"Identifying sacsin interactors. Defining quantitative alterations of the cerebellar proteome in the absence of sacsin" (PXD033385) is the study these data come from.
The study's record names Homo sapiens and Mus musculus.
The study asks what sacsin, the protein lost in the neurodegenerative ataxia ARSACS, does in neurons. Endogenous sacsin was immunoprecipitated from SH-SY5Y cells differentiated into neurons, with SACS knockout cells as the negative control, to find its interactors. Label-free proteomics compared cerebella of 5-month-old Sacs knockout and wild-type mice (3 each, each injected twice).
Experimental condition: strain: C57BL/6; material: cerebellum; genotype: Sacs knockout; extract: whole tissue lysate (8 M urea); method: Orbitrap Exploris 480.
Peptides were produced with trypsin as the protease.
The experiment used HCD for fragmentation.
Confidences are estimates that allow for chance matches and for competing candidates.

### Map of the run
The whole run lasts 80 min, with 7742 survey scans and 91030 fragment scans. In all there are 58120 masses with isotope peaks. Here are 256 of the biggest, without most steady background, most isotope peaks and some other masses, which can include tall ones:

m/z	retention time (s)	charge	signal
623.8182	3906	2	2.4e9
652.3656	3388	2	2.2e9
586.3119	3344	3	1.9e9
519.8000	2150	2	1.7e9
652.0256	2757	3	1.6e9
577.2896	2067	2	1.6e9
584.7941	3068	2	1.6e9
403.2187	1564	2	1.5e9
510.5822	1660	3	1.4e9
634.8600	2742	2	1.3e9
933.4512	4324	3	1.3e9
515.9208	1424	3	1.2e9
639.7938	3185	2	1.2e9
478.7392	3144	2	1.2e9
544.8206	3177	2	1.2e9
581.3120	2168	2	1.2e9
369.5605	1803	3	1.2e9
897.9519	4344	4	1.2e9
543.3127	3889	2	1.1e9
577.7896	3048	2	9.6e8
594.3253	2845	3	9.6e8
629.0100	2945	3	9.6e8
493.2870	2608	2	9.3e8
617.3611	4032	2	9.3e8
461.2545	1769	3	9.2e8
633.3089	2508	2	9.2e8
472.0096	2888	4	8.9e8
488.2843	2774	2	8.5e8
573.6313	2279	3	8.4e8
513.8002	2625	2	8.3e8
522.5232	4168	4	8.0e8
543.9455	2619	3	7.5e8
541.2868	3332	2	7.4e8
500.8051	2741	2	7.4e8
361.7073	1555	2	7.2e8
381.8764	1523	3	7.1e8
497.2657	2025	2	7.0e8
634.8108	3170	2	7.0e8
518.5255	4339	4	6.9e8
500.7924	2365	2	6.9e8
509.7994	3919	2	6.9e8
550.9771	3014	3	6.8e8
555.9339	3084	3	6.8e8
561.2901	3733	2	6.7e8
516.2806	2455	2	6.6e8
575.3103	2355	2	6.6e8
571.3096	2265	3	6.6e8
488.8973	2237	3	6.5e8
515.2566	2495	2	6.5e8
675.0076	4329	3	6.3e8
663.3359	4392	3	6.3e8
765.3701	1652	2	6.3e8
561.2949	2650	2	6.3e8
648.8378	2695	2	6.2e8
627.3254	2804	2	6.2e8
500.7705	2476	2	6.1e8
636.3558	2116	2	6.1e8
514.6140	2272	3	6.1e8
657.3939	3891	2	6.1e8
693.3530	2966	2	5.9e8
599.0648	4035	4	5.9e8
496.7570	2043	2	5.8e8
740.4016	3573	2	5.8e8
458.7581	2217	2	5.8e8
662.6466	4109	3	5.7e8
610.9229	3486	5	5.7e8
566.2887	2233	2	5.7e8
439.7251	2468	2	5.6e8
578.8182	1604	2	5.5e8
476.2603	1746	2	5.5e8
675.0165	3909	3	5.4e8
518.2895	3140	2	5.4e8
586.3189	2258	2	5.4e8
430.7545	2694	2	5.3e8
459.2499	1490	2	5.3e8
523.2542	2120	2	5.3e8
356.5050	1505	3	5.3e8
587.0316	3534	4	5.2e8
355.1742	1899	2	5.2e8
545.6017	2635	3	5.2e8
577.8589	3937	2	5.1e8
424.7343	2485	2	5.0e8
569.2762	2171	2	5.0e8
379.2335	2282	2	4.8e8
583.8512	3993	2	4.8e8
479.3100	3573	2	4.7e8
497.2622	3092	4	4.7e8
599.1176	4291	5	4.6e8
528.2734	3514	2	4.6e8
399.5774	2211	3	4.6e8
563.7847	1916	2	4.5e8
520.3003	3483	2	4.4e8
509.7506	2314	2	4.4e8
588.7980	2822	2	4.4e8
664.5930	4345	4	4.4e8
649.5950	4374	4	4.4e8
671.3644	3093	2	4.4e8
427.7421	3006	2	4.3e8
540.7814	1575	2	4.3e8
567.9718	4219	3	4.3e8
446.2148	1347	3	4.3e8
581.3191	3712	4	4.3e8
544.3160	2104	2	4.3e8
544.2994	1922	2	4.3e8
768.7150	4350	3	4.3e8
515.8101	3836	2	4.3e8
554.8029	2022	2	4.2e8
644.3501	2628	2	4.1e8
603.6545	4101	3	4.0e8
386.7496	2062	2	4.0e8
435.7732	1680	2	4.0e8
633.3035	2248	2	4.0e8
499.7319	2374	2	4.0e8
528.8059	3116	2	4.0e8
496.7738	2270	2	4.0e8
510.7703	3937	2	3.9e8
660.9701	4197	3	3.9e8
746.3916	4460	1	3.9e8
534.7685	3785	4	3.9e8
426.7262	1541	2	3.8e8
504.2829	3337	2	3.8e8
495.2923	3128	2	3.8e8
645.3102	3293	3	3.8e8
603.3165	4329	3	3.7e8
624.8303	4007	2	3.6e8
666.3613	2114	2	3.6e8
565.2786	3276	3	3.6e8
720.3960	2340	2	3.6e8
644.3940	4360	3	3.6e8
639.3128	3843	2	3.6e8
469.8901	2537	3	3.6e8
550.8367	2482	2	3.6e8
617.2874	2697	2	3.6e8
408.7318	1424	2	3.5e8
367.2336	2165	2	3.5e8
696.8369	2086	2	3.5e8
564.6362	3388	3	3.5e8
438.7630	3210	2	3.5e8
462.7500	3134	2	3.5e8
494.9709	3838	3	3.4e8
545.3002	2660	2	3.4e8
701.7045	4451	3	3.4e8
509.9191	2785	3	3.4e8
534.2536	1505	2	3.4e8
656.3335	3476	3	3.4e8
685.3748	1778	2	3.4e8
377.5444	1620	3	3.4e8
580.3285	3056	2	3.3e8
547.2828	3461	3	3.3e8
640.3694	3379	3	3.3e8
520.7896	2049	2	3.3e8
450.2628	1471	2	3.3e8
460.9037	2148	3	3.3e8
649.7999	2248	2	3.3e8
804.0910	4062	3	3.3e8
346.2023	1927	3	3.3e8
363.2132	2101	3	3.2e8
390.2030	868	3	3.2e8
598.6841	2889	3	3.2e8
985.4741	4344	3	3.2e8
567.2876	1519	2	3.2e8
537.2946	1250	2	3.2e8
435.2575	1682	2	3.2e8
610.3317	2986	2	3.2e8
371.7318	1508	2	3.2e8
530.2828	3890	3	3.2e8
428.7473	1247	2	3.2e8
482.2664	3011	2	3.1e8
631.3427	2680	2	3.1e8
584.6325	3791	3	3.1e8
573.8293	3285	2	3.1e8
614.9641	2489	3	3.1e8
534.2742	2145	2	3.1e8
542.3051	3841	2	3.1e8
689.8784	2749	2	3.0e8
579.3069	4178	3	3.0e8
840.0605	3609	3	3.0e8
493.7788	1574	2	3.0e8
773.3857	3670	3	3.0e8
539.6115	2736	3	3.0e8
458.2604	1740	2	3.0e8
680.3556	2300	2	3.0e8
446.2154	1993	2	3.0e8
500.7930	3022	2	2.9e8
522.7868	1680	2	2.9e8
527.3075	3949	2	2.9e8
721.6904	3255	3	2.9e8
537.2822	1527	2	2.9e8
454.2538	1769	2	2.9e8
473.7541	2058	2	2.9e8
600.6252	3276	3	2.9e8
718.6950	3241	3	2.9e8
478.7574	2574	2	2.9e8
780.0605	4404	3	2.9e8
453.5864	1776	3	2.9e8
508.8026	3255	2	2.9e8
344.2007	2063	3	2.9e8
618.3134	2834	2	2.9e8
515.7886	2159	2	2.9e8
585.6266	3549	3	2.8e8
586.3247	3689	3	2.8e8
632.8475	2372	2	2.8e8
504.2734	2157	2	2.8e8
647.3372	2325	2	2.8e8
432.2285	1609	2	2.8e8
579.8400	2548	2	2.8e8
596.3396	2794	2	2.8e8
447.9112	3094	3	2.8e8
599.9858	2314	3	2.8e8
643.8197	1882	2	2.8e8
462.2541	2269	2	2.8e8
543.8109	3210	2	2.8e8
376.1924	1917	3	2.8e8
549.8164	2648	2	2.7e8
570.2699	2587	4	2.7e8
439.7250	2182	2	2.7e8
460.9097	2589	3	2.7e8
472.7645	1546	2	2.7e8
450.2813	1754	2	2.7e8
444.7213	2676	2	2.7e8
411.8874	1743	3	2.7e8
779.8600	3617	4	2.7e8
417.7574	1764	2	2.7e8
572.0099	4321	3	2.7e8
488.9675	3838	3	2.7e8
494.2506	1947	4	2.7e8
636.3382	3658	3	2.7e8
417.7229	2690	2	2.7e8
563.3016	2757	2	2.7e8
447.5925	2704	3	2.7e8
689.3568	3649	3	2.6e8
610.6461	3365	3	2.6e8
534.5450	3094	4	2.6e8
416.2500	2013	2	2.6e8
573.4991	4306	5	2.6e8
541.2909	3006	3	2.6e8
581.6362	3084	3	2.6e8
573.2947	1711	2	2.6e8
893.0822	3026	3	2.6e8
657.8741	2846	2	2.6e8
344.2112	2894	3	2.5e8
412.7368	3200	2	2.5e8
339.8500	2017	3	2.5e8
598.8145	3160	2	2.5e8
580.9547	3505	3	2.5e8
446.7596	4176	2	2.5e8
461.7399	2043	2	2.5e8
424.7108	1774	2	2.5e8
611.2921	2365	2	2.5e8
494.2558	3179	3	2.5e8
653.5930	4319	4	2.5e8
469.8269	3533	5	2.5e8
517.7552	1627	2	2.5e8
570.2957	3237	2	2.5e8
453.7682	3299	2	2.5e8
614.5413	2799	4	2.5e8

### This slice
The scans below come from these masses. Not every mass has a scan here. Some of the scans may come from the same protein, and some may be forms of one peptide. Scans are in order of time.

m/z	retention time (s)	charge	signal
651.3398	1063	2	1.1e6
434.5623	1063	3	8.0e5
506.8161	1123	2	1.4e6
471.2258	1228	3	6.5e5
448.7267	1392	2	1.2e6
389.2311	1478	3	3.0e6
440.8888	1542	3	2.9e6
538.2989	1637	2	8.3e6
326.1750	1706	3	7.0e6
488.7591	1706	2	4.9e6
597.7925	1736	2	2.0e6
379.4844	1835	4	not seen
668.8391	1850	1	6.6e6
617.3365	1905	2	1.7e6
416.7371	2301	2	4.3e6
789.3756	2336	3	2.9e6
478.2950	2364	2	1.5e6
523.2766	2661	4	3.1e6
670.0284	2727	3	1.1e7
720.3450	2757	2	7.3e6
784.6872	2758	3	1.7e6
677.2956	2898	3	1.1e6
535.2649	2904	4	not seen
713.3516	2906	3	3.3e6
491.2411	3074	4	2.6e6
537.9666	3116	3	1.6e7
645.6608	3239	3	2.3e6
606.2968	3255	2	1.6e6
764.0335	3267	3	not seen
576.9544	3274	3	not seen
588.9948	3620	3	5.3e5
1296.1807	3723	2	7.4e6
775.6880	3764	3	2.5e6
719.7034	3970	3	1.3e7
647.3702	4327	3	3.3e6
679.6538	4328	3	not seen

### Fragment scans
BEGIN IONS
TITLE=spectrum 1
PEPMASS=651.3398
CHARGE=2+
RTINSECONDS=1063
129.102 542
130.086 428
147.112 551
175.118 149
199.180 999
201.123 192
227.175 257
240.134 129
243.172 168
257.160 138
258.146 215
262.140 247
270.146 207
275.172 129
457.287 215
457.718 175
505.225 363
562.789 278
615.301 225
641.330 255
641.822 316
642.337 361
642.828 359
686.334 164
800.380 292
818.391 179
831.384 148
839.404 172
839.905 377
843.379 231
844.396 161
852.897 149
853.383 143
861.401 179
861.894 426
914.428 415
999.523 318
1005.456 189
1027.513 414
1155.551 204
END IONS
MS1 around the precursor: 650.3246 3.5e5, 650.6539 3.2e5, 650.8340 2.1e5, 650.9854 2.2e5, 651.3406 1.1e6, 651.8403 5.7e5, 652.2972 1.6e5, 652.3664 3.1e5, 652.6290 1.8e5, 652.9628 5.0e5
Shortlist: {"NRAAAMANNLQK": "almost certain, 99%"}
Protein: RNA-binding protein 39 (Rbm39, Q8VH51)
Matched peaks: y1 147.112; y1-H2O 129.102; y1-NH3 130.086; b9 914.428; b10 1027.513; p-H2O^2 642.337; p-NH3^2 642.828; b8 800.380; b6 615.301; y2-NH3 258.146; b11 1155.551; b9^2 457.718; b7 686.334; y2-H2O 257.160; y2 275.172

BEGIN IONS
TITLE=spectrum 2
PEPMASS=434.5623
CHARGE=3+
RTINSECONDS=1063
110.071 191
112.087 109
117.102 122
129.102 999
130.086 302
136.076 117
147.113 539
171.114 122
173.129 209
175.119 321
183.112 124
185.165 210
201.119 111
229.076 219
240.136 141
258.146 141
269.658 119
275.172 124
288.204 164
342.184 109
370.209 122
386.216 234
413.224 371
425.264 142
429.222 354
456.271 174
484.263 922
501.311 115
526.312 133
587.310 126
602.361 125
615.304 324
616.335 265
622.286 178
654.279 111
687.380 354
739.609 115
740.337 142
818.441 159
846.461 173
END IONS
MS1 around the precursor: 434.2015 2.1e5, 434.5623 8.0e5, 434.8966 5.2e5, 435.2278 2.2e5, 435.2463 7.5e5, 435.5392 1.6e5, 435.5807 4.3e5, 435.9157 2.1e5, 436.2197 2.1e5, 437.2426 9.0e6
The same neutral mass as scan 1, at another charge and at about the same time. Shared peaks include scan 1's b6, y1 and y2.
Shortlist: {"NRAAAMANNLQK": "almost certain, 99%"}
Protein: RNA-binding protein 39 (Rbm39, Q8VH51)
Matched peaks: y1-H2O 129.102; b5 484.263; y1 147.113; b4 413.224; y6 687.380; b6 615.304; y1-NH3 130.086; y5 616.335; a5 456.271; y2-NH3 258.146; a6 587.310; y2 275.172; b3 342.184; imm. R-NH3 112.087
Probable second peptide in the scan: TRQPTDTNVIR, charge 3, m/z 434.24; its peaks: y1 175.119; y2 288.204; b3 386.216; y4 501.311; y5 602.361; y7 818.441

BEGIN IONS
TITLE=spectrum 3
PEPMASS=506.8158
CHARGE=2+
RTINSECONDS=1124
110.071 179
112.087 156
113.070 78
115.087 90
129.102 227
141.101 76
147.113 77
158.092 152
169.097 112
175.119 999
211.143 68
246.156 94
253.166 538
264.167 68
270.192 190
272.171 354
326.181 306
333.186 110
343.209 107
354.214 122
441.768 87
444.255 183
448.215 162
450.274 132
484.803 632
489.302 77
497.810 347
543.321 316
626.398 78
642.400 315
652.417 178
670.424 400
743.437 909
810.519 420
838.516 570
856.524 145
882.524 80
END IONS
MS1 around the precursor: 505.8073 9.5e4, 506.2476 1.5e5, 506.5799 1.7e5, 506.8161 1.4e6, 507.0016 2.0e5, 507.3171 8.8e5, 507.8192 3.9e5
Shortlist: {"LRTVVTPAR": "almost certain, 99%"}
Protein: Acyl-protein thioesterase 2 (Lypla2, Q9WTL7)
Matched peaks: y1 175.119; y7 743.437; b8 838.516; b2-NH3 253.166; a8 810.519; b6 670.424; p-H2O^2 497.810; y5 543.321; y6 642.400; y3-NH3 326.181; b2 270.192; y4 444.255; b6-H2O 652.417; imm. R-NH3 112.087; y1-NH3 158.092; y8^2 450.274; b3-NH3 354.214; internal-PA 169.097; y3 343.209; y2 246.156; y8-NH3^2 441.768; y8-NH3 882.524; internal-PA-CO 141.101

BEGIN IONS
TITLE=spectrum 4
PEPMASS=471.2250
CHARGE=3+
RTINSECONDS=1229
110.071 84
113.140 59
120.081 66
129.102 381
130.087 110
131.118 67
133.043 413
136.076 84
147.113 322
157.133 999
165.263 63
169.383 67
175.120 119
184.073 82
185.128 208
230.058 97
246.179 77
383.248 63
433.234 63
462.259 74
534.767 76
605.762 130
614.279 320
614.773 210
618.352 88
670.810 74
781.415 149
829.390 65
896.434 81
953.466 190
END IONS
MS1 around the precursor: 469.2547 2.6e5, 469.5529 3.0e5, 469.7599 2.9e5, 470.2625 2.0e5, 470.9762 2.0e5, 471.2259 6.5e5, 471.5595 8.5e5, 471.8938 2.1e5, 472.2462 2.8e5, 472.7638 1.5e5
Shortlist: {"ALC[Carbamidomethyl]NGDYDRTVK": "almost certain, 99%"}
Protein: Copine-9 (Cpne9, Q1RLL3)
Matched peaks: a2 157.133; imm. C(cam) 133.043; y1-H2O 129.102; y1 147.113; y10^2 614.279; b2 185.128; y8 953.466; y6 781.415; y10-NH3^2 605.762; y1-NH3 130.087; y5 618.352; imm. Y 136.076; y7 896.434; y2 246.179; y11^2 670.810

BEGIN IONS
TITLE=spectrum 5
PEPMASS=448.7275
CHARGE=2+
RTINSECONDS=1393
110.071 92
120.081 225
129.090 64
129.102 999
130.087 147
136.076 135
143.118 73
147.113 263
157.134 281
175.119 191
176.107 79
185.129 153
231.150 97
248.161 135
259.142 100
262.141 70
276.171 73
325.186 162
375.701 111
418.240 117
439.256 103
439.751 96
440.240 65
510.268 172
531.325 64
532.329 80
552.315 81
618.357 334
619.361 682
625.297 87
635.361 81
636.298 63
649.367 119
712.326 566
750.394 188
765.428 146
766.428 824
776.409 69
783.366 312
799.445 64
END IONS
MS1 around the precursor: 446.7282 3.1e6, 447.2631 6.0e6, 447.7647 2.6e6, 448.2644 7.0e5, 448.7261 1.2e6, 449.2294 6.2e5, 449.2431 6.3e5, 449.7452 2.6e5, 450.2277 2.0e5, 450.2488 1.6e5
Shortlist: {"LASDFSTR": "almost certain, 99%"}
Protein: Interferon regulatory factor 2-binding protein 2 (Irf2bp2, E9Q1P8)
Matched peaks: y6 712.326; y7 783.366; a2 157.134; imm. F 120.081; y1 175.119; y4 510.268; b2 185.129; y2-NH3 259.142; y5 625.297; y2 276.171
Probable second peptide in the scan: KFSLAATR, charge 2, m/z 447.26; its peaks: y4 418.240; y5 531.325; y6 618.357; y7 765.428

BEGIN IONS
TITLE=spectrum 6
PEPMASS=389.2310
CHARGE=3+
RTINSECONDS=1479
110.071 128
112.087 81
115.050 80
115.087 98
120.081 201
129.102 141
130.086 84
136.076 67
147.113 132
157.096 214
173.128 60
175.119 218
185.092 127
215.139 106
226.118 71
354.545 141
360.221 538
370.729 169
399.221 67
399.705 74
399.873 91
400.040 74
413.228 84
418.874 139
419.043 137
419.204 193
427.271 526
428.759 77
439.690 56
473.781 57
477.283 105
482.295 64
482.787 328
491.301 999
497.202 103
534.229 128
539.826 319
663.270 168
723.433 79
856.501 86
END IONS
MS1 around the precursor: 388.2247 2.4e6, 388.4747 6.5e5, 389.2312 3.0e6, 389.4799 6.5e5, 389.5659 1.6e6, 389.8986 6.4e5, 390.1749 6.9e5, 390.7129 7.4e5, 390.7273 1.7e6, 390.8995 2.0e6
Shortlist: {"SPQLALRQPR": "almost certain, 99%"}
Protein: UBX domain-containing protein 6 (Ubxn6, Q99PL6)
Matched peaks: y8^2 491.301; y9^3 360.221; y7^2 427.271; y8-NH3^2 482.787; y9^2 539.826; y1 175.119; a2 157.096; y6^2 370.729; b2 185.092; imm. R-NH3 112.087; internal-PQ 226.118

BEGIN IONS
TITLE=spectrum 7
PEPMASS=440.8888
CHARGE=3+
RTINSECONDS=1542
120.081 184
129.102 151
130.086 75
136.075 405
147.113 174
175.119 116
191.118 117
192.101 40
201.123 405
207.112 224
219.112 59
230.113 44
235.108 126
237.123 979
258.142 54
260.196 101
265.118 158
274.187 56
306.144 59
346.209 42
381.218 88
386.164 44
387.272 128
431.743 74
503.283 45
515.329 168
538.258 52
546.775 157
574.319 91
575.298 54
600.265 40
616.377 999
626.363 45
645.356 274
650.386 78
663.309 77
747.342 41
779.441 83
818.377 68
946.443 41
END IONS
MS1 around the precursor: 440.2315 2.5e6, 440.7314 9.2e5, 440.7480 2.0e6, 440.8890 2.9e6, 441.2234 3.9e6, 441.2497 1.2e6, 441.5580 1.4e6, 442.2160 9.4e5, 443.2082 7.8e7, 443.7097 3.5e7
Shortlist: {"DLNRAEEFAQK": "highly likely, 90%"}
Protein: Trans-1,2-dihydrobenzene-1,2-diol dehydrogenase (Dhdh, Q9DBB8)
Matched peaks: a2 201.123; imm. F 120.081; y1 147.113; y9^2 546.775; y1-H2O 129.102; y1-NH3 130.086; y2-NH3 258.142; y9-NH3^2 538.258; y3 346.209

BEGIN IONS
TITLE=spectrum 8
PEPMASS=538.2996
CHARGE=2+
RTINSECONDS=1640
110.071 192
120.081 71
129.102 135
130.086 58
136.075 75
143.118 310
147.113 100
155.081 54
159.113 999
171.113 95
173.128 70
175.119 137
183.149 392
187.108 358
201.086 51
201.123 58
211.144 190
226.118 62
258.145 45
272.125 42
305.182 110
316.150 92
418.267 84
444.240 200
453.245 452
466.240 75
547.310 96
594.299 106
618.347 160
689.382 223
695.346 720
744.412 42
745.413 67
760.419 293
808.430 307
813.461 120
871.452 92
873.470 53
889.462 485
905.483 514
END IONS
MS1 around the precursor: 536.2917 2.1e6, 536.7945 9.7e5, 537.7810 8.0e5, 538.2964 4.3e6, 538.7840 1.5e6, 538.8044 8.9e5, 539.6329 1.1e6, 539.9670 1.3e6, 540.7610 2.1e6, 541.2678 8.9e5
Shortlist: {"AVPLTQYQR": "almost certain, 99%"}
Protein: MAP6 domain-containing protein 1 (Map6d1, Q14BB9)
Matched peaks: y5 695.346; y7 905.483; y7^2 453.245; a2 143.118; y6 808.430; y7-H2O^2 444.240; y1 175.119; y4 594.299; b2 171.113; y3 466.240; imm. Y 136.075
Probable second peptide in the scan: SVEAAAELSAK, charge 2, m/z 538.28; its peaks: y1 147.113; b2 187.108; y3 305.182; b3 316.150; y4 418.267; y5 547.310; y6 618.347; y7 689.382; y8 760.419; y9 889.462

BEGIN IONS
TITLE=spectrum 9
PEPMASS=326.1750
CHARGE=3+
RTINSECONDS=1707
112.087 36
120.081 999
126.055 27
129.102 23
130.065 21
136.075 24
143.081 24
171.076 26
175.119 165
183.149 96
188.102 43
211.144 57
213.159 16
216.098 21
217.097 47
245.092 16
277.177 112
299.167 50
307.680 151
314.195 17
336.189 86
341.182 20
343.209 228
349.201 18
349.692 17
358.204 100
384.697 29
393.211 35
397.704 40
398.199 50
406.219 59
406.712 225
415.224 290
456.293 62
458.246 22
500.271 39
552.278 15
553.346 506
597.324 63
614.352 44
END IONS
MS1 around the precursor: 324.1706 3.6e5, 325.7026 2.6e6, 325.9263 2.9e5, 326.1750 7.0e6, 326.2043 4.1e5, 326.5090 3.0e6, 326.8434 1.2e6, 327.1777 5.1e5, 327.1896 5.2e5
Shortlist: {"FNTPWRR": "almost certain, 99%"}
Protein: Vesicular glutamate transporter 1 (Slc17a7, Q3TXX4) (or a close relative)
Matched peaks: imm. F 120.081; y6^2 415.224; y6-NH3^2 406.712; y1 175.119; y4^2 307.680; y5^2 358.204; y4-NH3 597.324; y6-H2O^2 406.219; y4-NH3^2 299.167; y4 614.352; internal-NT-CO 188.102; y3-NH3 500.271; imm. R-NH3 112.087; internal-NT 216.098; y5-H2O^2 349.201; y5-NH3^2 349.692; y2-NH3 314.195; b2-NH3 245.092

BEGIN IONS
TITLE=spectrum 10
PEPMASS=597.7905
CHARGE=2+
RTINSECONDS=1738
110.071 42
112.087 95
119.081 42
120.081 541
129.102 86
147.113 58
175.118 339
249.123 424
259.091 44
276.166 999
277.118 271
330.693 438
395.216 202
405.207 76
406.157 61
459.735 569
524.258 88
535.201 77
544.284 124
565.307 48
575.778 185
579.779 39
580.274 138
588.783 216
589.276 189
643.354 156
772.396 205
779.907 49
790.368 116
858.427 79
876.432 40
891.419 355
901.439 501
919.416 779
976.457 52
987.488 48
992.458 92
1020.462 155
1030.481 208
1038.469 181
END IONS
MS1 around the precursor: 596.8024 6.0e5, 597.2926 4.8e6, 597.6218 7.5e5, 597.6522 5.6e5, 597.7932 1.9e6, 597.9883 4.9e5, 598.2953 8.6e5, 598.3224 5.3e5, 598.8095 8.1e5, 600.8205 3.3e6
Shortlist: {"FEEEVRETR": "almost certain, 99%"}
Protein: Lamin-B2 (Lmnb2, P21619)
Matched peaks: y2 276.166; b7 919.416; y7^2 459.735; imm. F 120.081; y7-NH3 901.439; y5^2 330.693; a2 249.123; a7 891.419; y1 175.118; b2 277.118; p-H2O^2 588.783; y8-NH3 1030.481; y6-NH3 772.396; y6^2 395.216; p-NH3^2 589.276; y5-NH3 643.354; b8 1020.462; y4-NH3 544.284; b6 790.368; imm. R-NH3 112.087; y8^2 524.258; b4 535.201; y3 405.207; b3 406.157; internal-EE 259.091

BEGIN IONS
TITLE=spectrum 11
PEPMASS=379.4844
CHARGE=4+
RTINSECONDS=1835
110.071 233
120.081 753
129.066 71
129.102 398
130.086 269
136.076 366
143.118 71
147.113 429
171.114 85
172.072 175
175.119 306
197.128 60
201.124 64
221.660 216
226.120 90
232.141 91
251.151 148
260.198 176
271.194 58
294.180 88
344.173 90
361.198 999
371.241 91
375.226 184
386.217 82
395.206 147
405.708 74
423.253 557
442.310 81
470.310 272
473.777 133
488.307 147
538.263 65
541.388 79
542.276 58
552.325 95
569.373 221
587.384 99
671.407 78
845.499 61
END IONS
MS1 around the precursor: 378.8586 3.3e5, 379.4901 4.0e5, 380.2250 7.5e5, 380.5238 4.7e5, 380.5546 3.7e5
Shortlist: {"LRTVVTPARVQFK": "almost certain, 99%"}
Protein: Acyl-protein thioesterase 2 (Lypla2, Q9WTL7)
Matched peaks: imm. F 120.081; y7^2 423.253; y1 147.113; y1-H2O 129.102; b4 470.310; y1-NH3 130.086; b5 569.373; p-NH3^4 375.226; y8^2 473.777; internal-PARVQ 552.325; b3 371.241; y2 294.180; a4 442.310; y7 845.499

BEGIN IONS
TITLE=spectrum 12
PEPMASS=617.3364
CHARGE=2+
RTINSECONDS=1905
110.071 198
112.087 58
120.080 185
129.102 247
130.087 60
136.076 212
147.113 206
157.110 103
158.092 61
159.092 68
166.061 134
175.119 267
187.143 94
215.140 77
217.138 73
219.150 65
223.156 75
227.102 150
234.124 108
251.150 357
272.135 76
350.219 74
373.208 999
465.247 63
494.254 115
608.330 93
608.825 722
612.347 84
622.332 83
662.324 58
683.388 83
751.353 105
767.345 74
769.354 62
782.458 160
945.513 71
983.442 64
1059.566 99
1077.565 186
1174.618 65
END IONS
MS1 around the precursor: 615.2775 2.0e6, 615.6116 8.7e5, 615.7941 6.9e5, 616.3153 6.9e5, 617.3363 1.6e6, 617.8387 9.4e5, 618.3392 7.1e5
Shortlist: {"RNVIEAVYNR": "almost certain, 99%"}
Protein: Protein phosphatase 1A (Ppm1a, P49443)
Matched peaks: p-NH3^2 608.825; y1 175.119; imm. Y 136.076; y9 1077.565; b7 782.458; y1-H2O 157.110; b9 1059.566; p-H2O^2 608.330; b5 612.347; b6 683.388; y5 622.332; y2-NH3 272.135; b8 945.513; y1-NH3 158.092; imm. R-NH3 112.087

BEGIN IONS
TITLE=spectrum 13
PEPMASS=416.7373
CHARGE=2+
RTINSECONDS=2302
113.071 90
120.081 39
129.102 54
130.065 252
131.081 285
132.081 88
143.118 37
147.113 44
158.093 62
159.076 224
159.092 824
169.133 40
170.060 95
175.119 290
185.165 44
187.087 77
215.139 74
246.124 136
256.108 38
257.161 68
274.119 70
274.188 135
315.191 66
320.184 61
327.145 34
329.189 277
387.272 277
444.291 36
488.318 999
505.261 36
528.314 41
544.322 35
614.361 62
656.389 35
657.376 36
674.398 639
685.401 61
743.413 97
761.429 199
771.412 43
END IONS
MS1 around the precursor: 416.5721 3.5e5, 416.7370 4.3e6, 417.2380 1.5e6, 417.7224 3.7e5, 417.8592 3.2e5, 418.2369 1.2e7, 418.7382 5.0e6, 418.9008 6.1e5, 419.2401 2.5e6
Shortlist: {"ASWTLVR": "almost certain, 99%"}
Protein: BCAS3 microtubule associated cell migration factor (Bcas3, Q8CCN5)
Matched peaks: y4 488.318; imm. W 159.092; y5 674.398; y1 175.119; a2 131.081; y3 387.272; y5-NH3^2 329.189; b2 159.076; y6 761.429; internal-SW-CO 246.124; y2 274.188; y6-H2O 743.413; internal-TL 215.139; internal-SW 274.119; y2-NH3 257.161; y1-NH3 158.093; internal-SW-H2O 256.108; y5-NH3 657.376; y5-H2O 656.389; b3-H2O 327.145

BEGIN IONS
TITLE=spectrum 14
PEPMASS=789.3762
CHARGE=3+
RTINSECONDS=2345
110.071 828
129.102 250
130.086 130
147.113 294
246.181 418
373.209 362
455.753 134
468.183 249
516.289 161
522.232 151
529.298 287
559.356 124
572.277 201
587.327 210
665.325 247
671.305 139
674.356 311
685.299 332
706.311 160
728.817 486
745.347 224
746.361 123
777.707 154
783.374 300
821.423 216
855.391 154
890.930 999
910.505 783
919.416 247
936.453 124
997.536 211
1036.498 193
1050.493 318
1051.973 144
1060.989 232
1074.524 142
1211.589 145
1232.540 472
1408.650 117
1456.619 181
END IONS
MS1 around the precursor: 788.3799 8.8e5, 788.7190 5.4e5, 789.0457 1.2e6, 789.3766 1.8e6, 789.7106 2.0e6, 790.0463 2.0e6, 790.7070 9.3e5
Shortlist: {"AWDWRETGTEHSPGVQPADVK": "highly likely, 90%"}
Protein: Mth938 domain-containing protein (Aamdc, Q8R0P4)
Matched peaks: imm. H 110.071; y9 910.505; b12^2 728.817; b10 1232.540; y2 246.181; b11^2 685.299; p-H2O^3 783.374; y1 147.113; y5 529.298; y1-H2O 129.102; y18^3 665.325; b16^2 919.416; b19^2 1060.989; y10 997.536; b12 1456.619; b15^2 855.391; b19-H2O^2 1051.973; y9^2 455.753; y1-NH3 130.086

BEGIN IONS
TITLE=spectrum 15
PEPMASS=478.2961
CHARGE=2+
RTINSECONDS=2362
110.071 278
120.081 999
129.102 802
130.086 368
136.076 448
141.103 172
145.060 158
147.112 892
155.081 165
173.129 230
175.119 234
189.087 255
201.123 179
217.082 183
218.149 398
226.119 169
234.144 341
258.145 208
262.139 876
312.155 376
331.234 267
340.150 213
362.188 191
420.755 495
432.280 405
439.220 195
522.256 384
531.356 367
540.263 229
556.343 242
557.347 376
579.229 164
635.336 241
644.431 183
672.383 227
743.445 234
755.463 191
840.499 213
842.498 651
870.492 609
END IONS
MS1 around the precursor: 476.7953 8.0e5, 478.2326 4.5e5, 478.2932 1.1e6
Shortlist: {"LSE[Dehydrated]IVTLAK": "highly likely, 85%", "other": "less likely, 15%"}
Protein: Succinate--CoA ligase [ADP-forming] subunit beta, mitochondrial (Sucla2, Q9Z2I9)
Matched peaks: y1 147.112; y1-H2O 129.102; y8 842.498; y4 432.280; y2 218.149; b3 312.155; y1-NH3 130.086; y5 531.356; y3 331.234; a2 173.129; y7 755.463; y6 644.431; b2 201.123

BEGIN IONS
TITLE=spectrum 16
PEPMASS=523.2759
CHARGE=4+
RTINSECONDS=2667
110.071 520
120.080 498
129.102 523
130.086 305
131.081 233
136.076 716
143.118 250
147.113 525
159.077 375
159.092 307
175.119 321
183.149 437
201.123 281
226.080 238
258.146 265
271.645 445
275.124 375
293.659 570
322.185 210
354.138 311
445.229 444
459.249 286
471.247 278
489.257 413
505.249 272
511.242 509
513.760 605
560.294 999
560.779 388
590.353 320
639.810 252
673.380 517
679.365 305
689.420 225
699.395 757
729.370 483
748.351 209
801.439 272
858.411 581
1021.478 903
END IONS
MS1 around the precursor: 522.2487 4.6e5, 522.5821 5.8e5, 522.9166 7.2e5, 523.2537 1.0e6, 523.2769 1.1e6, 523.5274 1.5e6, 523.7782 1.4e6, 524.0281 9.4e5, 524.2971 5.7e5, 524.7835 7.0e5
Shortlist: {"HHITPLLSAVYEGHVSCVK": "almost certain, 99%"}
Protein: Myotrophin (Mtpn, P62774)
Matched peaks: y9 1021.478; b6 699.395; imm. Y 136.076; y8 858.411; b5^2 293.659; y1 147.113; y1-H2O 129.102; imm. H 110.071; y9^2 511.242; y7 729.370; b4 489.257; y10^2 560.779; internal-SA 159.077; b2 275.124; y1-NH3 130.086; internal-LS 201.123; b4-H2O 471.247; internal-SAV 258.146; y12^2 639.810; internal-SA-CO 131.081

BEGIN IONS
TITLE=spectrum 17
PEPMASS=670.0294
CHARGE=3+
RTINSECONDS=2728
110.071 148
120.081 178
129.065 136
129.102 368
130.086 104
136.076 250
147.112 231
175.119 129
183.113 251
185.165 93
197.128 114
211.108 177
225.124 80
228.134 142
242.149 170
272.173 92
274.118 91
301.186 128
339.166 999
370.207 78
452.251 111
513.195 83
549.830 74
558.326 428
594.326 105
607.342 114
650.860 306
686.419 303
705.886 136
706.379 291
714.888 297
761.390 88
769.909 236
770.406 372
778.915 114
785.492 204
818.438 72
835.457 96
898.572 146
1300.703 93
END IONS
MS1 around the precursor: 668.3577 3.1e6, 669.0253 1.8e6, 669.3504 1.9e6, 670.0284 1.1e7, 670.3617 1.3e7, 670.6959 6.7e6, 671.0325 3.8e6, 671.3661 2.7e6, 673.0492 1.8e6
Shortlist: {"[Gln->pyro-Glu]-QVQLQQSDAELVKPGASVK": "almost certain, 99%"}
Protein: Immunoglobulin heavy variable 1-78 (Ighv1-78, A0A0G2JGN3)
Matched peaks: b3 339.166; y6 558.326; y15-NH3^2 770.406; y1-H2O 129.102; y13^2 650.860; y7 686.419; y14^2 714.888; y14-NH3^2 706.379; a2 183.113; y15-H2O^2 769.909; y1 147.112; y8 785.492; b2 211.108; internal-QL 242.149; y9 898.572; internal-VQ 228.134; y14-H2O^2 705.886; internal-GA 129.065; y12^2 607.342; y15^2 778.915; b4 452.251; y1-NH3 130.086; y16^2 835.457; y13 1300.703; internal-QLQ 370.207; y11^2 549.830

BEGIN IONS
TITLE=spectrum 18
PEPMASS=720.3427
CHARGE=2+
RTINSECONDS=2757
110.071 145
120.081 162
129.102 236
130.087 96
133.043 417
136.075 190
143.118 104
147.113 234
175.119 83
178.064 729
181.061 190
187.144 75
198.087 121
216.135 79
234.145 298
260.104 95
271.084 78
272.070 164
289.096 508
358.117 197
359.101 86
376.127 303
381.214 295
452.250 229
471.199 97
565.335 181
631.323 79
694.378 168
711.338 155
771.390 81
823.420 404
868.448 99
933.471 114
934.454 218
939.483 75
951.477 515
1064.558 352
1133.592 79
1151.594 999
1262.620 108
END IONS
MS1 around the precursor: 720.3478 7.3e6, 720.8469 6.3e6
Shortlist: {"C[Carbamidomethyl]QSLQEELAFSK": "almost certain, 99%"}
Protein: Lamin-B2 (Lmnb2, P21619)
Matched peaks: y10 1151.594; y8 951.477; b2 289.096; a1 133.043; y7 823.420; y9 1064.558; b3 376.127; y2 234.145; y3 381.214; y1-H2O 129.102; y1 147.113; y4 452.250; y8-NH3 934.454; b3-H2O 358.117; y5 565.335; y6 694.378; b2-NH3 272.070; imm. F 120.081; p-H2O^2 711.338; y8-H2O 933.471; y11-NH3 1262.620; b4-H2O 471.199; y1-NH3 130.087; b3-NH3 359.101; y10-H2O 1133.592; y11-H2O^2 631.323; y2-H2O 216.135; b2-H2O 271.084

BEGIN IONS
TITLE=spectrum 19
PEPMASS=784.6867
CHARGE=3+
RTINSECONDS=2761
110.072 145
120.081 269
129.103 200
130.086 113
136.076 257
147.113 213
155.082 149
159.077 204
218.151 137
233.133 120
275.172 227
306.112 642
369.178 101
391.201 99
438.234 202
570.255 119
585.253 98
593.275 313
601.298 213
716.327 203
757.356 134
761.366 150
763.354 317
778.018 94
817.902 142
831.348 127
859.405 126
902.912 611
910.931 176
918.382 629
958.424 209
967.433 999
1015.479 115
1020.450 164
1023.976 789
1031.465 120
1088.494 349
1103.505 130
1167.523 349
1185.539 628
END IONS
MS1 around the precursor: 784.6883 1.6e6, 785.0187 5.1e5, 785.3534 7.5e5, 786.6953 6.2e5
Shortlist: {"TGM[Oxidation]IESNRDFPGLSDDYYGAK": "almost certain, 99%"}
Protein: Disks large homolog 3 (Dlg3, P70175)
Matched peaks: y17^2 967.433; y18^2 1023.976; b3 306.112; y8 918.382; y11 1185.539; y16^2 902.912; y10 1088.494; b10 1167.523; p-CH4SO^3 763.354; y11^2 593.275; imm. F 120.081; imm. Y 136.076; y3 275.172; y5 601.298; y1 147.113; y17-H2O^2 958.424; b2 159.077; y6 716.327; y4 438.234; y1-H2O 129.103; b9 1020.450; internal-PG 155.082; y2 218.151; y7 831.348; y15^2 859.405; y9 1031.465; y1-NH3 130.086; internal-PGLSDD 585.253

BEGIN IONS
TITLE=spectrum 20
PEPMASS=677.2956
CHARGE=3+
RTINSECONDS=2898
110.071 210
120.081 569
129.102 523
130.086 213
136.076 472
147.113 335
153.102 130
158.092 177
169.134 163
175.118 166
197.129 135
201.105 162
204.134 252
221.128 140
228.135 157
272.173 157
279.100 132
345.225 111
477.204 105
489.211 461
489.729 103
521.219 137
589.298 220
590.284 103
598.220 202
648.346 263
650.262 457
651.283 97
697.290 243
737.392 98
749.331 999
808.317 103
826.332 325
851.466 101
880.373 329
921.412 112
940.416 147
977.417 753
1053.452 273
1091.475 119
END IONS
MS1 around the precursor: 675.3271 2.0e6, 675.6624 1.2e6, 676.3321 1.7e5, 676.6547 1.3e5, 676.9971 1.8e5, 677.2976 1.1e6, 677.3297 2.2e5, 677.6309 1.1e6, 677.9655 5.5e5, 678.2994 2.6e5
Shortlist: {"YDATM[Oxidation]VEINPMVEDSDGK": "almost certain, 99%"}
Protein: Succinate--CoA ligase [ADP-forming] subunit beta, mitochondrial (Sucla2, Q9Z2I9)
Matched peaks: y7 749.331; y9 977.417; y1-H2O 129.102; imm. Y 136.076; y9^2 489.211; y6 650.262; y1 147.113; y8 880.373; b7 826.332; b9 1053.452; y2 204.134; b6 697.290; y1-NH3 130.086; b5 598.220; internal-IN 228.135; y5 521.219; b2 279.100; y10 1091.475; b8-H2O 921.412; internal-TM[Oxidation]VE 477.204; b7-H2O 808.317

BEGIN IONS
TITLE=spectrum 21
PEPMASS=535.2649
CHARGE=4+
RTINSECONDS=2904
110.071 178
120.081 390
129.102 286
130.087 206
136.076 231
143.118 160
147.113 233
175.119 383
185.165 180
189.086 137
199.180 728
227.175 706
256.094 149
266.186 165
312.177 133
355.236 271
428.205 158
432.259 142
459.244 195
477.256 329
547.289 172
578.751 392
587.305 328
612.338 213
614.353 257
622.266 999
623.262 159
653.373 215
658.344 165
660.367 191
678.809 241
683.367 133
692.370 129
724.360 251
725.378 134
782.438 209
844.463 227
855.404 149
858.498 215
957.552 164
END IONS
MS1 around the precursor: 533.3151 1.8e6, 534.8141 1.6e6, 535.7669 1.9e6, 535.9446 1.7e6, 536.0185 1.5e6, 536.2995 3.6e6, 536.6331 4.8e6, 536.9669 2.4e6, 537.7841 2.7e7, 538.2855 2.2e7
Shortlist: {"ILQVAQELSGEDMHQFHR": "almost certain, 99%"}
Protein: Translin-associated protein X (Tsnax, Q9QZE7)
Matched peaks: y10^2 622.266; a2 199.180; b2 227.175; y9^2 578.751; imm. F 120.081; y1 175.119; y4 587.305; b3 355.236; y5 724.360; y11^2 678.809; b7 782.438; y3 459.244; imm. H 110.071; y6^2 428.205; y6 855.404; y2 312.177

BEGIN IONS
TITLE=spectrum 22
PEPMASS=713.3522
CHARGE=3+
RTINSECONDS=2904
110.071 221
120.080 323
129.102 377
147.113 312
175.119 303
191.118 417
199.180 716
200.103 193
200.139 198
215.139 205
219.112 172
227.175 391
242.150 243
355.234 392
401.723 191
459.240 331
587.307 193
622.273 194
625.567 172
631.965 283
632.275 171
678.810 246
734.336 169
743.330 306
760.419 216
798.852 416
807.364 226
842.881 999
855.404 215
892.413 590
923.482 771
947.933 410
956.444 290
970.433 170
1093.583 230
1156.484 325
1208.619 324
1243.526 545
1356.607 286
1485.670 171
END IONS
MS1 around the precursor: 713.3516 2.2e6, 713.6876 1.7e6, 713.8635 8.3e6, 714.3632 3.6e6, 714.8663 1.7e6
The same neutral mass as scan 21, at another charge and at about the same time. Shared peaks include scan 21's b2, b3, y1, y3, y4, y6, y10^2 and y11^2.
Shortlist: {"ILQVAQELSGEDMHQFHR": "almost certain, 99%"}
Protein: Translin-associated protein X (Tsnax, Q9QZE7)
Matched peaks: y14^2 842.881; a2 199.180; y15^2 892.413; y10 1243.526; y13-NH3^2 798.852; y16-NH3^2 947.933; b3 355.234; b2 227.175; y3 459.240; y9 1156.484; imm. F 120.080; y12^2 743.330; y1 175.119; y16^2 956.444; y11 1356.607; y11^2 678.810; internal-LQ 242.150; y13^2 807.364; imm. H 110.071; y6 855.404; y10^2 622.273; y4 587.307; internal-AQ 200.103; y12 1485.670; y7 970.433

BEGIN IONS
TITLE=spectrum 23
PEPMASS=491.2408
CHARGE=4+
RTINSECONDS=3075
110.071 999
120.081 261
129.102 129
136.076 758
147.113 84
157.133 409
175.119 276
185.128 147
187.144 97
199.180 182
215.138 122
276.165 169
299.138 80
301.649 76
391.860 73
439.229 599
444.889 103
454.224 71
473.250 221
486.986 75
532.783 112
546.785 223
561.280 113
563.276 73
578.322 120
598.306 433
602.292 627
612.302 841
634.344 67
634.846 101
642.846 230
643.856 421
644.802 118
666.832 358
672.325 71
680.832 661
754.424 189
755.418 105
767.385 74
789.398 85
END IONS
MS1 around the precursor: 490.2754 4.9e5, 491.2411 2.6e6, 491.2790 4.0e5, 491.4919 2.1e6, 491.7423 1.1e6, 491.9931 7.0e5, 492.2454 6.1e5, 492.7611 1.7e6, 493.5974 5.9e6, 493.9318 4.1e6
Shortlist: {"RFQELDRFMHYYTR": "almost certain, 99%"}
Protein: Ankyrin repeat and IBR domain-containing protein 1 (Ankib1, Q6ZPS6)
Matched peaks: imm. H 110.071; b9^2 612.302; imm. Y 136.076; b10^2 680.832; y4 602.292; y3 439.229; y1 175.119; imm. F 120.081; b8^2 546.785; b7^2 473.250; y2 276.165; y9^2 644.802; b4 561.280; b6 789.398; y4^2 301.649; p-NH3^4 486.986; y8^3 391.860; b10-NH3^2 672.325; b10^3 454.224

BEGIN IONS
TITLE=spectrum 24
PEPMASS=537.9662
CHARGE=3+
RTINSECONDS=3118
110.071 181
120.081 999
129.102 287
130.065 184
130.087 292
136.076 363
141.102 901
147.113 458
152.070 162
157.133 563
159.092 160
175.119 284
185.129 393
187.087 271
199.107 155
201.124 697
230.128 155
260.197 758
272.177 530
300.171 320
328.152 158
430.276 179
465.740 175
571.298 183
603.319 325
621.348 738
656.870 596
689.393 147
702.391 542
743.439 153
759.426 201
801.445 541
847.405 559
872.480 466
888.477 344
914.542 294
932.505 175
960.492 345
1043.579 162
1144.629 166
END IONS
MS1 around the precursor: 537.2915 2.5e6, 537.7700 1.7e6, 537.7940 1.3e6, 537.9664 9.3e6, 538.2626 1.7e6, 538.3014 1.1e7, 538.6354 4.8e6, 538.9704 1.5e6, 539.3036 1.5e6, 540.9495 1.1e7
Shortlist: {"LWAPTELVVNGERK": "almost certain, 99%"}
Protein: Trans-1,2-dihydrobenzene-1,2-diol dehydrogenase (Dhdh, Q9DBB8)
Matched peaks: y11^2 621.348; y12^2 656.870; y6 702.391; y7 801.445; a2 272.177; y1 147.113; y5 603.319; b2 300.171; y8 914.542; y1-NH3 130.087; y1-H2O 129.102; y10 1144.629; y9 1043.579; imm. W 159.092; internal-PTE 328.152

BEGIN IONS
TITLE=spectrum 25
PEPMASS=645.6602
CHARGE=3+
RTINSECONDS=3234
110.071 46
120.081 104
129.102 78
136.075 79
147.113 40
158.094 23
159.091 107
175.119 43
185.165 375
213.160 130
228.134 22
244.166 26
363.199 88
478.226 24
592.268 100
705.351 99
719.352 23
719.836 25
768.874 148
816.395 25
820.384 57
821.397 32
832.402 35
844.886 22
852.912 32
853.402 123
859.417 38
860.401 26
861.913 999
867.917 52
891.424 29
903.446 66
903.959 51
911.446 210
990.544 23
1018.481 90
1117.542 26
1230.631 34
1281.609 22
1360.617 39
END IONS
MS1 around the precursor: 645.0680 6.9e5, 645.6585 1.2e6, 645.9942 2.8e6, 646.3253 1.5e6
Shortlist: {"IVWVRFENADLNDTSR": "almost certain, 99%"}
Protein: BCAS3 microtubule associated cell migration factor (Bcas3, Q8CCN5)
Matched peaks: y14^2 861.913; a2 185.165; y15^2 911.446; y13^2 768.874; b2 213.160; y14-NH3^2 853.402; imm. W 159.091; imm. F 120.081; y5 592.268; y6 705.351; y3 363.199; y7 820.384; y1 175.119; b10 1230.631; y14-H2O^2 852.912; y8 891.424; y4 478.226; y1-NH3 158.094; internal-LN 228.134

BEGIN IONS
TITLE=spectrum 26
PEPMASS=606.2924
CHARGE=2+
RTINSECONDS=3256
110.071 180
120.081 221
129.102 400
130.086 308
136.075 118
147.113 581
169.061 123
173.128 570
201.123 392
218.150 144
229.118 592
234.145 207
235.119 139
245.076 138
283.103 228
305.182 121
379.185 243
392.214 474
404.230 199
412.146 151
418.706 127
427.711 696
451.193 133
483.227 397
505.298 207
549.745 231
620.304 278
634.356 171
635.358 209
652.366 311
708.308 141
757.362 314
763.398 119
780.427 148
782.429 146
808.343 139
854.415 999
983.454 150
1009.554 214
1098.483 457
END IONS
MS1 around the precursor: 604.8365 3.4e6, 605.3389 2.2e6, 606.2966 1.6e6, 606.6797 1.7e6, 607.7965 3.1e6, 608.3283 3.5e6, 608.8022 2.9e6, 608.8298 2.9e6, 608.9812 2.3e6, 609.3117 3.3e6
Shortlist: {"IDEPHTDWAK": "highly likely, 90%"}
Protein: Synapsin-1 (Syn1, O88935)
Matched peaks: y7 854.415; y7^2 427.711; b2 229.118; y1 147.113; y9 1098.483; y1-H2O 129.102; y8-H2O^2 483.227; a2 201.123; y6 757.362; y1-NH3 130.086; y5 620.304; y6^2 379.185; y9^2 549.745; y3 404.230; imm. H 110.071; y8 983.454; y2 218.150; internal-PHTDWA 708.308; internal-PH 235.119; b7 808.343; internal-DE 245.076; internal-PHTD 451.193; y7-H2O^2 418.706

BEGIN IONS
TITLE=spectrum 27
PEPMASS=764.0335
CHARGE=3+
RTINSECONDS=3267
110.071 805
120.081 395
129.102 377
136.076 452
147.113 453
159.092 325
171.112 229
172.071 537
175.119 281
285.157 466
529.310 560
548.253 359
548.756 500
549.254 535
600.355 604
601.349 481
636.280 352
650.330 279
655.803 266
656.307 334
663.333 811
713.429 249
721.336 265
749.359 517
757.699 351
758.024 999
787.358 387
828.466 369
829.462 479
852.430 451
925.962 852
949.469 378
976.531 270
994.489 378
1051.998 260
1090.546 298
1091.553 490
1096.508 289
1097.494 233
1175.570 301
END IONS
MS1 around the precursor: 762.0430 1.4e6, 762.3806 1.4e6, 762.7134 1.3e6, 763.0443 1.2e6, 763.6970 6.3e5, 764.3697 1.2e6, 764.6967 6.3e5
Shortlist: {"WDHFQRPFPETVLMDQSR at M+1": "almost certain, 99%"}
Protein: T-complex protein 11-like protein 1 (Tcp11l1, Q8BTG3)
Matched peaks: p-NH3^3 758.024; y15^2 925.962; y16^3 663.333; imm. H 110.071; b8-NH3^2 549.254; y6 749.359; b8-H2O^2 548.756; y14^2 852.430; imm. F 120.081; y8 949.469; y16^2 994.489; y5 636.280; p-H2O^3 757.699; imm. W 159.092; y10 1175.570; b8-H2O 1096.508; y1 175.119; b11^2 721.336; y17^2 1051.998; b8-NH3 1097.494

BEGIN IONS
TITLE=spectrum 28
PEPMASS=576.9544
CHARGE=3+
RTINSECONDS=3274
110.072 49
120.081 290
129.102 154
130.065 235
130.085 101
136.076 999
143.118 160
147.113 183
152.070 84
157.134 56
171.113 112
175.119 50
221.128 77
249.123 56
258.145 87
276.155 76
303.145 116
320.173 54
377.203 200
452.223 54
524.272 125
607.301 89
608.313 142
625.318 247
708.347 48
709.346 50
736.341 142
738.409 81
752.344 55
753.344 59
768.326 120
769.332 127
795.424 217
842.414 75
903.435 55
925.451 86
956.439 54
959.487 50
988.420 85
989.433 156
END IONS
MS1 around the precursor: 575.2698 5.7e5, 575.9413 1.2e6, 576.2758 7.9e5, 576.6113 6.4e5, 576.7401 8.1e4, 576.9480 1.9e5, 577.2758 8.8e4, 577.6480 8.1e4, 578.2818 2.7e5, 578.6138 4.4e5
Shortlist: {"VAVGPN[Deamidated]TVM[Oxidation]SFYNGVR at M+1": "less likely, 30%", "VAVGPNTVM[Oxidation]SFYNGVR at M+2": "less likely, 20%", "other": "about even, 50%"}
Deamidation and a 13C precursor both add about 1 Da.
Protein: Histone-lysine N-methyltransferase SETD7 (Setd7, Q8VHL1), if the peptide is right
Matched peaks, taking the likeliest candidate: imm. Y 136.076; imm. F 120.081; a2 143.118; y5 608.313; b2 171.113; y8-CH4SO 925.451; y7 842.414; b10-NH3 956.439; y1 175.119

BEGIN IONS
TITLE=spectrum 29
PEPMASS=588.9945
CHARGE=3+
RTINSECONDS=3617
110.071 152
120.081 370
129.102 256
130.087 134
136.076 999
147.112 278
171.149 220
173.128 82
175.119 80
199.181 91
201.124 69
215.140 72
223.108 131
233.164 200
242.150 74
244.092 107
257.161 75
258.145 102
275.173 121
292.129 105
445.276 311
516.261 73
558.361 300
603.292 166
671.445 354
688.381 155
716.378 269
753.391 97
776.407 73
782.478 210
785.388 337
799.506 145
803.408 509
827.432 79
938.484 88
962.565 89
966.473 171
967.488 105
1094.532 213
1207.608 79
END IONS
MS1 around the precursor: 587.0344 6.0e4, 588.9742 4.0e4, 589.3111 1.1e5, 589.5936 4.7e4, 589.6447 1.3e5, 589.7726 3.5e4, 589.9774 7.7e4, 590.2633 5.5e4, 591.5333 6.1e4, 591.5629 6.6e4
Shortlist: {"MRVESLSYQLLGLQK": "almost certain, 99%"}
Protein: Lamin-B2 (Lmnb2, P21619)
Matched peaks: imm. Y 136.076; b7 803.408; y6 671.445; b7-H2O 785.388; y4 445.276; y5 558.361; y1 147.112; b6 716.378; y1-H2O 129.102; b9 1094.532; y7-NH3 782.478; b8 966.473; b5 603.292; a6 688.381; y7 799.506; y1-NH3 130.087; y2 275.173; internal-YQ 292.129; y2-NH3 258.145; y8 962.565; internal-SL-CO 173.128; b10 1207.608; y2-H2O 257.161; internal-QL 242.150; b4 516.261; internal-SL 201.124

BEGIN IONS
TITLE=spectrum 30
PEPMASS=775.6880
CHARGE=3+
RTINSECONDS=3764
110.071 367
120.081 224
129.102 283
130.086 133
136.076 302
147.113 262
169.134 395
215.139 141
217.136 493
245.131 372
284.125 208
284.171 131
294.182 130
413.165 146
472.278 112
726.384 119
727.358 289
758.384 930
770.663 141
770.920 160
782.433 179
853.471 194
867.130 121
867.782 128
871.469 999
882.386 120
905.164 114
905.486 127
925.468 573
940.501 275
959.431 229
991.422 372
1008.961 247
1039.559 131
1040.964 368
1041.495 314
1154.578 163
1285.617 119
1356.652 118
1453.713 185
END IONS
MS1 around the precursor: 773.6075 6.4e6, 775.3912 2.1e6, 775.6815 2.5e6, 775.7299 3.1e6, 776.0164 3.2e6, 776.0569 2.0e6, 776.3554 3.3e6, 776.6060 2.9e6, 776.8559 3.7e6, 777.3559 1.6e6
Shortlist: {"LMVSMLDRDMSGTM[Oxidation]GFNEFK": "about even, 55%", "LMVSMLDRDM[Oxidation]SGTMGFNEFK": "less likely, 30%"}
Same sequence; the site is what is uncertain.
Protein: Sorcin (Sri, Q6P069)
Matched peaks, taking the likeliest candidate: a2 217.136; b2 245.131; y17^2 991.422; y18^2 1040.964; y1-H2O 129.102; y1 147.113; y18-CH4SO^2 1008.961; y17-CH4SO^2 959.431; imm. F 120.081; y1-NH3 130.086; y2 294.182; y15^2 882.386

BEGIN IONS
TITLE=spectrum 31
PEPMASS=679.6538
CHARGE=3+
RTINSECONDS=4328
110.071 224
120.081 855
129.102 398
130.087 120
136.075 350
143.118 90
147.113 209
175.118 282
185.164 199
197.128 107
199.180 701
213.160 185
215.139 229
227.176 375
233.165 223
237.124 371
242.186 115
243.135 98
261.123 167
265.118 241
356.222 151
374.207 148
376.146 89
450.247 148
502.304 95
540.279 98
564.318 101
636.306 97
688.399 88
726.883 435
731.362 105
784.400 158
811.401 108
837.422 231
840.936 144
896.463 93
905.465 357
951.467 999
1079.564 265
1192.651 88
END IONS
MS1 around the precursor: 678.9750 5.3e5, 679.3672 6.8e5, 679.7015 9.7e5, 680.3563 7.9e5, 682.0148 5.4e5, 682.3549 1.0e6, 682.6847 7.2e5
Shortlist: unassigned

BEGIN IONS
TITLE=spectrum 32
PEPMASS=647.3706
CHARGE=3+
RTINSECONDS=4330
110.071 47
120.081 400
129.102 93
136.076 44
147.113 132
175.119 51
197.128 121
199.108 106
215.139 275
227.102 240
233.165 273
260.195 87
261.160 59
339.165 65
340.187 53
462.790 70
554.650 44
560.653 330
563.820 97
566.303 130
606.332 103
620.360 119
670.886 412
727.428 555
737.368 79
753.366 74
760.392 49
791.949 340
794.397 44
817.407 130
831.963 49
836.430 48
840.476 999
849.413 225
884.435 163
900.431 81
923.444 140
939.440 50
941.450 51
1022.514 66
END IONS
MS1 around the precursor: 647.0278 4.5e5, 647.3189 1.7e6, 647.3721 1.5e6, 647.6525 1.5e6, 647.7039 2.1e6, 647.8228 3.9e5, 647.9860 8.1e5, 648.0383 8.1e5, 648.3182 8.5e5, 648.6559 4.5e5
Shortlist: {"FIPEITISDVLRGPAGVR": "highly likely, 90%"}
Protein: L-2-hydroxyglutarate dehydrogenase, mitochondrial (L2hgdh, Q91YP0)
Matched peaks: y16^2 840.476; y14^2 727.428; y13^2 670.886; imm. F 120.081; y15^2 791.949; y16^3 560.653; internal-IT 215.139; a2 233.165; internal-PE 227.102; internal-IT-H2O 197.128; y12^2 620.360; internal-PE-CO 199.108; y11^2 563.820; y9^2 462.790; b2 261.160; internal-IPE 340.187; y1 175.119; y16-NH3^2 831.963

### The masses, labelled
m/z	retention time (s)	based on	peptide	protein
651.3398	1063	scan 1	NRAAAMANNLQK	Rbm39
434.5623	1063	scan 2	NRAAAMANNLQK	Rbm39
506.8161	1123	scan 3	LRTVVTPAR	Lypla2
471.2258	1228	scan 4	ALC[Carbamidomethyl]NGDYDRTVK	Cpne9
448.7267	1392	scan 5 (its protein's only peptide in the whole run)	LASDFSTR	Irf2bp2 (rests on one peptide)
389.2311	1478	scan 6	SPQLALRQPR	Ubxn6
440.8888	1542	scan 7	DLNRAEEFAQK	Dhdh
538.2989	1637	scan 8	AVPLTQYQR	Map6d1
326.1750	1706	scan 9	FNTPWRR	Slc17a7 (or a close relative)
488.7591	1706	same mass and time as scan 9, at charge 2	FNTPWRR	Slc17a7 (or a close relative)
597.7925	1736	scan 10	FEEEVRETR	Lmnb2
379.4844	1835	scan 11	LRTVVTPARVQFK	Lypla2
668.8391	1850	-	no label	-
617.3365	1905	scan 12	RNVIEAVYNR	Ppm1a
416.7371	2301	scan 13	ASWTLVR	Bcas3
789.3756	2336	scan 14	AWDWRETGTEHSPGVQPADVK	Aamdc
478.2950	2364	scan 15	LSE[Dehydrated]IVTLAK	Sucla2
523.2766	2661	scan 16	HHITPLLSAVYEGHVSCVK	Mtpn
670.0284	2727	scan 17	[Gln->pyro-Glu]-QVQLQQSDAELVKPGASVK	Ighv1-78
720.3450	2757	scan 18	C[Carbamidomethyl]QSLQEELAFSK	Lmnb2
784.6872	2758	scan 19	TGM[Oxidation]IESNRDFPGLSDDYYGAK	Dlg3
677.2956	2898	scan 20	YDATM[Oxidation]VEINPMVEDSDGK	Sucla2
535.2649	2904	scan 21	ILQVAQELSGEDMHQFHR	Tsnax
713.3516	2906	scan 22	ILQVAQELSGEDMHQFHR	Tsnax
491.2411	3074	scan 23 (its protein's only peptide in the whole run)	RFQELDRFMHYYTR	Ankib1 (rests on one peptide)
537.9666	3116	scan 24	LWAPTELVVNGERK	Dhdh
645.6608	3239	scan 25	IVWVRFENADLNDTSR	Bcas3
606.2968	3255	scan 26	IDEPHTDWAK	Syn1
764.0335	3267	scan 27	WDHFQRPFPETVLMDQSR at M+1	Tcp11l1
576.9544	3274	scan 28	VAVGPN[Deamidated]TVM[Oxidation]SFYNGVR at M+1 (only a guess)	Setd7, if the peptide is right
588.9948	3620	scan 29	MRVESLSYQLLGLQK	Lmnb2
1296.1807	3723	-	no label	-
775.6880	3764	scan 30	LMVSMLDRDMSGTM[Oxidation]GFNEFK (site uncertain)	Sri
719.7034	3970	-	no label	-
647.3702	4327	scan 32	FIPEITISDVLRGPAGVR	L2hgdh
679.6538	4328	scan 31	no label	-

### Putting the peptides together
- Scans 3 and 11: 2 peptides of Acyl-protein thioesterase 2 (Lypla2, Q9WTL7). These scans cover residues 191-203 of its 231 residues.
- Scans 7 and 24: 2 peptides of Trans-1,2-dihydrobenzene-1,2-diol dehydrogenase (Dhdh, Q9DBB8). These scans cover residues 38-48 and 252-265 of its 333 residues.
- Scans 10, 18 and 29: 3 peptides of Lamin-B2 (Lmnb2, P21619). These scans cover residues 190-201, 204-212 and 290-304 of its 596 residues.
- Scans 13 and 25: 2 peptides of BCAS3 microtubule associated cell migration factor (Bcas3, Q8CCN5). These scans cover residues 60-75 and 652-658 of its 928 residues.
- Scans 15 and 20: 2 peptides of Succinate--CoA ligase [ADP-forming] subunit beta, mitochondrial (Sucla2, Q9Z2I9). These scans cover residues 250-267 and 443-451 of its 463 residues.